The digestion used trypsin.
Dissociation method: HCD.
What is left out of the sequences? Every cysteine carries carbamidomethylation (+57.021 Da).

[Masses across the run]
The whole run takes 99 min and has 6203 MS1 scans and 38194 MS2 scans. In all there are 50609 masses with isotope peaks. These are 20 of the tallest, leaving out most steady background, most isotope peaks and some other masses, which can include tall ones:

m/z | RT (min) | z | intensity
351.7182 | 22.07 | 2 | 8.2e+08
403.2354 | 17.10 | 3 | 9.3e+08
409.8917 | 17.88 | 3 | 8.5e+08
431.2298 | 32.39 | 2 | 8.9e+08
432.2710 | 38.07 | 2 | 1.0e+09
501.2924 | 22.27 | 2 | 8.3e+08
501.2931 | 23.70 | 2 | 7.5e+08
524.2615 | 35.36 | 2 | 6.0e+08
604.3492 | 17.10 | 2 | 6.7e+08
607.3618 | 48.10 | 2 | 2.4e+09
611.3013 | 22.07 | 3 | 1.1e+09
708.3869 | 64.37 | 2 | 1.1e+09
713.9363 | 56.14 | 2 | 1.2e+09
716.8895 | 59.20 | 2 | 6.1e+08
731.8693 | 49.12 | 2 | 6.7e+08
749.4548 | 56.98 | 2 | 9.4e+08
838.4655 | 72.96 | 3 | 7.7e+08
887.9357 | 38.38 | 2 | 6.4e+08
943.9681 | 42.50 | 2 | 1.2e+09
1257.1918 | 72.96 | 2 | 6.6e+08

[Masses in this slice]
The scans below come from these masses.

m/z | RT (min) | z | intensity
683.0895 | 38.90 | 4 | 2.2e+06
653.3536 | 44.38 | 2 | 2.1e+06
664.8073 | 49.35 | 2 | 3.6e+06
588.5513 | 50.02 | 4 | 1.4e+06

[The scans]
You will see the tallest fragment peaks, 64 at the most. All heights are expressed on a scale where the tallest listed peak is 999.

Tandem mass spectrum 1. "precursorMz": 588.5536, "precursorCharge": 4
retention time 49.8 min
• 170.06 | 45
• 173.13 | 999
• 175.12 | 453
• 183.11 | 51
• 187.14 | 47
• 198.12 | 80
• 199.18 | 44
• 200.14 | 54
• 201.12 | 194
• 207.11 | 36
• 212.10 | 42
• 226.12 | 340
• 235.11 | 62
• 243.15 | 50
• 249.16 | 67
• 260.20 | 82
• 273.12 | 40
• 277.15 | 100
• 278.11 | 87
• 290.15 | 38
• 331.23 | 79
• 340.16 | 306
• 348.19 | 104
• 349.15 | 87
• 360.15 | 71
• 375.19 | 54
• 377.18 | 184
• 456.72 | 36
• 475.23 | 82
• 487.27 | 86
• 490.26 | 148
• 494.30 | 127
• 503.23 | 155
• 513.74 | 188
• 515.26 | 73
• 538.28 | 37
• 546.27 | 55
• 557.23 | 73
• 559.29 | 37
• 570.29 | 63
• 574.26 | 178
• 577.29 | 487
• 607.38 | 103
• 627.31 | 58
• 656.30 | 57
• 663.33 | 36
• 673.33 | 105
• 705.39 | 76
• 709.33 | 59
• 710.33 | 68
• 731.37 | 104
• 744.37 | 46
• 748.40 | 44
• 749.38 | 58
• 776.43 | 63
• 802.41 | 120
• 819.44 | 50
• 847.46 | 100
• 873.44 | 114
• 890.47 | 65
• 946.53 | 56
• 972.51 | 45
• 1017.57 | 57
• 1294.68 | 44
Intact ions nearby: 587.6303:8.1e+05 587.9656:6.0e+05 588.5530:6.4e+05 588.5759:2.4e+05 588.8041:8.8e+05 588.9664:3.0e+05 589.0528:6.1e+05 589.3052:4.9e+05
Sequence: no reliable match

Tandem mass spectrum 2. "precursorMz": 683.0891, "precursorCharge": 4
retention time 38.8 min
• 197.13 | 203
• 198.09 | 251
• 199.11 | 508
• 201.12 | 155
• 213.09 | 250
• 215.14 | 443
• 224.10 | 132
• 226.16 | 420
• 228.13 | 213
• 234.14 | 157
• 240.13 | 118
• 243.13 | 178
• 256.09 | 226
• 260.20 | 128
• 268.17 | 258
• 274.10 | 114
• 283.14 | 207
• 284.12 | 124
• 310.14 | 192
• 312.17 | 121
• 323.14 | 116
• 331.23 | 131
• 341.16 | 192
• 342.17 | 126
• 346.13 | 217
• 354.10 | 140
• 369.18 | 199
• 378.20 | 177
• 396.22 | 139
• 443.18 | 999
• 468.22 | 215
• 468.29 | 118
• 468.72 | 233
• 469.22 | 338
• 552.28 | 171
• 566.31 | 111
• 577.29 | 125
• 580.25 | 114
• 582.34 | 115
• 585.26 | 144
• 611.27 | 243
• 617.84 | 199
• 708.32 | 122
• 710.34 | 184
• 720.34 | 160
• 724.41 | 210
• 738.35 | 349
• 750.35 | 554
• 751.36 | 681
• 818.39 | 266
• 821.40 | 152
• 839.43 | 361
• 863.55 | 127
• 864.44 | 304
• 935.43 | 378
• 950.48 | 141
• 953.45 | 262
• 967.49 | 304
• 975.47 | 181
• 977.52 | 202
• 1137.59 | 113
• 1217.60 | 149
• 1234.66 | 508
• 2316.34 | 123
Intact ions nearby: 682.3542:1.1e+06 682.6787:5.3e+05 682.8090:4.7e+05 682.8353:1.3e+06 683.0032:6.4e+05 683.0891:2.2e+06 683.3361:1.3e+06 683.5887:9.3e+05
Sequence: DGPKPGWQSVPTEDPAVQDAANHAIK via the M+1 peak
How sure: 0.90
Labelled peaks:
• 197.13 | 203 none
• 198.09 | 251 none
• 199.11 | 508 none
• 201.12 | 155 none
• 213.09 | 250 none
• 215.14 | 443 none
• 224.10 | 132 none
• 226.16 | 420 none
• 228.13 | 213 none
• 234.14 | 157 none
• 240.13 | 118 none
• 243.13 | 178 none
• 256.09 | 226 none
• 260.20 | 128 y2
• 268.17 | 258 internal-PAV
• 274.10 | 114 none
• 283.14 | 207 none
• 284.12 | 124 internal-DPA
• 310.14 | 192 none
• 312.17 | 121 none
• 323.14 | 116 internal-ANH
• 331.23 | 131 y3
• 341.16 | 192 none
• 342.17 | 126 none
• 346.13 | 217 internal-TED
• 354.10 | 140 none
• 369.18 | 199 none
• 378.20 | 177 none
• 396.22 | 139 internal-PAVQ
• 443.18 | 999 internal-PTED
• 468.22 | 215 b9-H2O^2+
• 468.29 | 118 y4
• 468.72 | 233 b9-NH3^2+
• 469.22 | 338 internal-PGWQ
• 552.28 | 171 b6
• 566.31 | 111 internal-PKPGW
• 577.29 | 125 none
• 580.25 | 114 none
• 582.34 | 115 y5
• 585.26 | 144 none
• 611.27 | 243 internal-PTEDPA
• 617.84 | 199 y12^2+
• 708.32 | 122 none
• 710.34 | 184 none
• 720.34 | 160 b7-H2O
• 724.41 | 210 y7
• 738.35 | 349 b7
• 750.35 | 554 none
• 751.36 | 681 none
• 818.39 | 266 none
• 821.40 | 152 none
• 839.43 | 361 y8
• 863.55 | 127 none
• 864.44 | 304 none
• 935.43 | 378 b9-H2O
• 950.48 | 141 y9-NH3
• 953.45 | 262 b9
• 967.49 | 304 y9
• 975.47 | 181 none
• 977.52 | 202 none
• 1137.59 | 113 y11
• 1217.60 | 149 none
• 1234.66 | 508 y12
• 2316.34 | 123 none

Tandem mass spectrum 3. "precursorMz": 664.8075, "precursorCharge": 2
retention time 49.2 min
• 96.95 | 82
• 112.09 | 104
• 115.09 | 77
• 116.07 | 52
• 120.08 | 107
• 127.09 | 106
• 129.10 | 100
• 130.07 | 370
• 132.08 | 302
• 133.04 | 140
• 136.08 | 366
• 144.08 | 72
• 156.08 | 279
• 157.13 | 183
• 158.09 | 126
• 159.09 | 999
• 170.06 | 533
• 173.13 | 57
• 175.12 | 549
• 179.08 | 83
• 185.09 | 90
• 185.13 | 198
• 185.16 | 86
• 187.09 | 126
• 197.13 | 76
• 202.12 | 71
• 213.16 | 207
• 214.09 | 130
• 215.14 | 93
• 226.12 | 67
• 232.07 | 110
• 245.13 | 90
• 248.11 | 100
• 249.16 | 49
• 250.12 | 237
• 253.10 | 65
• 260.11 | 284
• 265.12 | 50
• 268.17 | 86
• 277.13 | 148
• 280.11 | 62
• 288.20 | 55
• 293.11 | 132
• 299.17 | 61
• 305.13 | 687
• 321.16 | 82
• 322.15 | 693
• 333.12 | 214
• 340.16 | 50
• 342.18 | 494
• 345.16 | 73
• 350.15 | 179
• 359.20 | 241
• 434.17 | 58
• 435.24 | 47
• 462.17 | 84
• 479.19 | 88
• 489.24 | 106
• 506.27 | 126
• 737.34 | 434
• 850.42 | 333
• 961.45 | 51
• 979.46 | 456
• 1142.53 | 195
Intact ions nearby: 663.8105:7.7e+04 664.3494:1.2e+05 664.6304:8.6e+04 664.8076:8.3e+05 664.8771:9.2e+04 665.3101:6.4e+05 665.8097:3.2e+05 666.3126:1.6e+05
Sequence: WYEIACFPSR
How sure: 0.99
Labelled peaks:
• 96.95 | 82 none
• 112.09 | 104 immonium R-NH3
• 115.09 | 77 none
• 116.07 | 52 none
• 120.08 | 107 immonium F
• 127.09 | 106 none
• 129.10 | 100 none
• 130.07 | 370 none
• 132.08 | 302 none
• 133.04 | 140 immonium C(cam)
• 136.08 | 366 immonium Y
• 144.08 | 72 none
• 156.08 | 279 none
• 157.13 | 183 internal-IA-CO
• 158.09 | 126 y1-NH3
• 159.09 | 999 immonium W
• 170.06 | 533 none
• 173.13 | 57 none
• 175.12 | 549 y1
• 179.08 | 83 none
• 185.09 | 90 internal-PS
• 185.13 | 198 internal-IA
• 185.16 | 86 none
• 187.09 | 126 none
• 197.13 | 76 none
• 202.12 | 71 none
• 213.16 | 207 none
• 214.09 | 130 none
• 215.14 | 93 none
• 226.12 | 67 none
• 232.07 | 110 internal-AC
• 245.13 | 90 y2-NH3
• 248.11 | 100 none
• 249.16 | 49 none
• 250.12 | 237 none
• 253.10 | 65 none
• 260.11 | 284 none
• 265.12 | 50 internal-YE-CO
• 268.17 | 86 none
• 277.13 | 148 none
• 280.11 | 62 none
• 288.20 | 55 none
• 293.11 | 132 internal-YE
• 299.17 | 61 none
• 305.13 | 687 none
• 321.16 | 82 none
• 322.15 | 693 a2
• 333.12 | 214 none
• 340.16 | 50 none
• 342.18 | 494 y3-NH3
• 345.16 | 73 internal-IAC
• 350.15 | 179 b2
• 359.20 | 241 y3
• 434.17 | 58 none
• 435.24 | 47 none
• 462.17 | 84 none
• 479.19 | 88 b3
• 489.24 | 106 y4-NH3
• 506.27 | 126 y4
• 737.34 | 434 y6
• 850.42 | 333 y7
• 961.45 | 51 y8-H2O
• 979.46 | 456 y8
• 1142.53 | 195 y9

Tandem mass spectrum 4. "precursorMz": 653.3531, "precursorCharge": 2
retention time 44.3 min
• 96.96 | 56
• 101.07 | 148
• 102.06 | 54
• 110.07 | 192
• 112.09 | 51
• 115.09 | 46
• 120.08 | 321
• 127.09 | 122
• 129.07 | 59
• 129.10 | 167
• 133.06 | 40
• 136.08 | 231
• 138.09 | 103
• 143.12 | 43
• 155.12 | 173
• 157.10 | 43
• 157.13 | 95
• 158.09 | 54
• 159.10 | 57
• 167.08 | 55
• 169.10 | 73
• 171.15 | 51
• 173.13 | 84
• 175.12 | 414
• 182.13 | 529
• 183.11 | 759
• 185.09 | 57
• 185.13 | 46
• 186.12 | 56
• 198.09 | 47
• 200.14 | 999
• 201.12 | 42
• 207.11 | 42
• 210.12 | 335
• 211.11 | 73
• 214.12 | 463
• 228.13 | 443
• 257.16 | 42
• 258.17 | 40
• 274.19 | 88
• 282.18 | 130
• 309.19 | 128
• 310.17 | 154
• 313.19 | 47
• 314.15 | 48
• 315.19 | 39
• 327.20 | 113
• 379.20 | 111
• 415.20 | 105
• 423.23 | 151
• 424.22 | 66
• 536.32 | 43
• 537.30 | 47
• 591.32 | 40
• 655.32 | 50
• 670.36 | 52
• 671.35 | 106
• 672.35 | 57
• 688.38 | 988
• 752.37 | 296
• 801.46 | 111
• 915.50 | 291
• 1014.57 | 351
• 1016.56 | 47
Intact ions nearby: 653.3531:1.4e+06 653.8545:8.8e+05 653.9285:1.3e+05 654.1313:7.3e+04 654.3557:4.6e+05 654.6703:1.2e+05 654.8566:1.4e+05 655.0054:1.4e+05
Sequence: QVVNIPSFM[Oxidation]VR
How sure: 0.99
Labelled peaks:
• 96.96 | 56 none
• 101.07 | 148 a1
• 102.06 | 54 none
• 110.07 | 192 none
• 112.09 | 51 immonium R-NH3
• 115.09 | 46 none
• 120.08 | 321 immonium F
• 127.09 | 122 none
• 129.07 | 59 none
• 129.10 | 167 none
• 133.06 | 40 none
• 136.08 | 231 none
• 138.09 | 103 none
• 143.12 | 43 none
• 155.12 | 173 none
• 157.10 | 43 none
• 157.13 | 95 none
• 158.09 | 54 y1-NH3
• 159.10 | 57 none
• 167.08 | 55 none
• 169.10 | 73 none
• 171.15 | 51 none
• 173.13 | 84 none
• 175.12 | 414 y1
• 182.13 | 529 none
• 183.11 | 759 none
• 185.09 | 57 none
• 185.13 | 46 none
• 186.12 | 56 none
• 198.09 | 47 none
• 200.14 | 999 a2
• 201.12 | 42 none
• 207.11 | 42 none
• 210.12 | 335 b2-H2O
• 211.11 | 73 b2-NH3
• 214.12 | 463 none
• 228.13 | 443 b2
• 257.16 | 42 y2-NH3
• 258.17 | 40 none
• 274.19 | 88 y2
• 282.18 | 130 none
• 309.19 | 128 b3-H2O
• 310.17 | 154 b3-NH3
• 313.19 | 47 internal-VVN
• 314.15 | 48 none
• 315.19 | 39 none
• 327.20 | 113 b3
• 379.20 | 111 none
• 415.20 | 105 none
• 423.23 | 151 b4-H2O
• 424.22 | 66 b4-NH3
• 536.32 | 43 b5-H2O
• 537.30 | 47 b5-NH3
• 591.32 | 40 y5-CH4SO
• 655.32 | 50 y5
• 670.36 | 52 none
• 671.35 | 106 none
• 672.35 | 57 none
• 688.38 | 988 y6-CH4SO
• 752.37 | 296 y6
• 801.46 | 111 y7-CH4SO
• 915.50 | 291 y8-CH4SO
• 1014.57 | 351 y9-CH4SO
• 1016.56 | 47 none

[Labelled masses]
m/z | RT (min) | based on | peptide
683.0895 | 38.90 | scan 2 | DGPKPGWQSVPTEDPAVQDAANHAIK via the M+1 peak
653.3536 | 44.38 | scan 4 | QVVNIPSFM[Oxidation]VR
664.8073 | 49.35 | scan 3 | WYEIACFPSR
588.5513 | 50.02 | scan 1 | unknown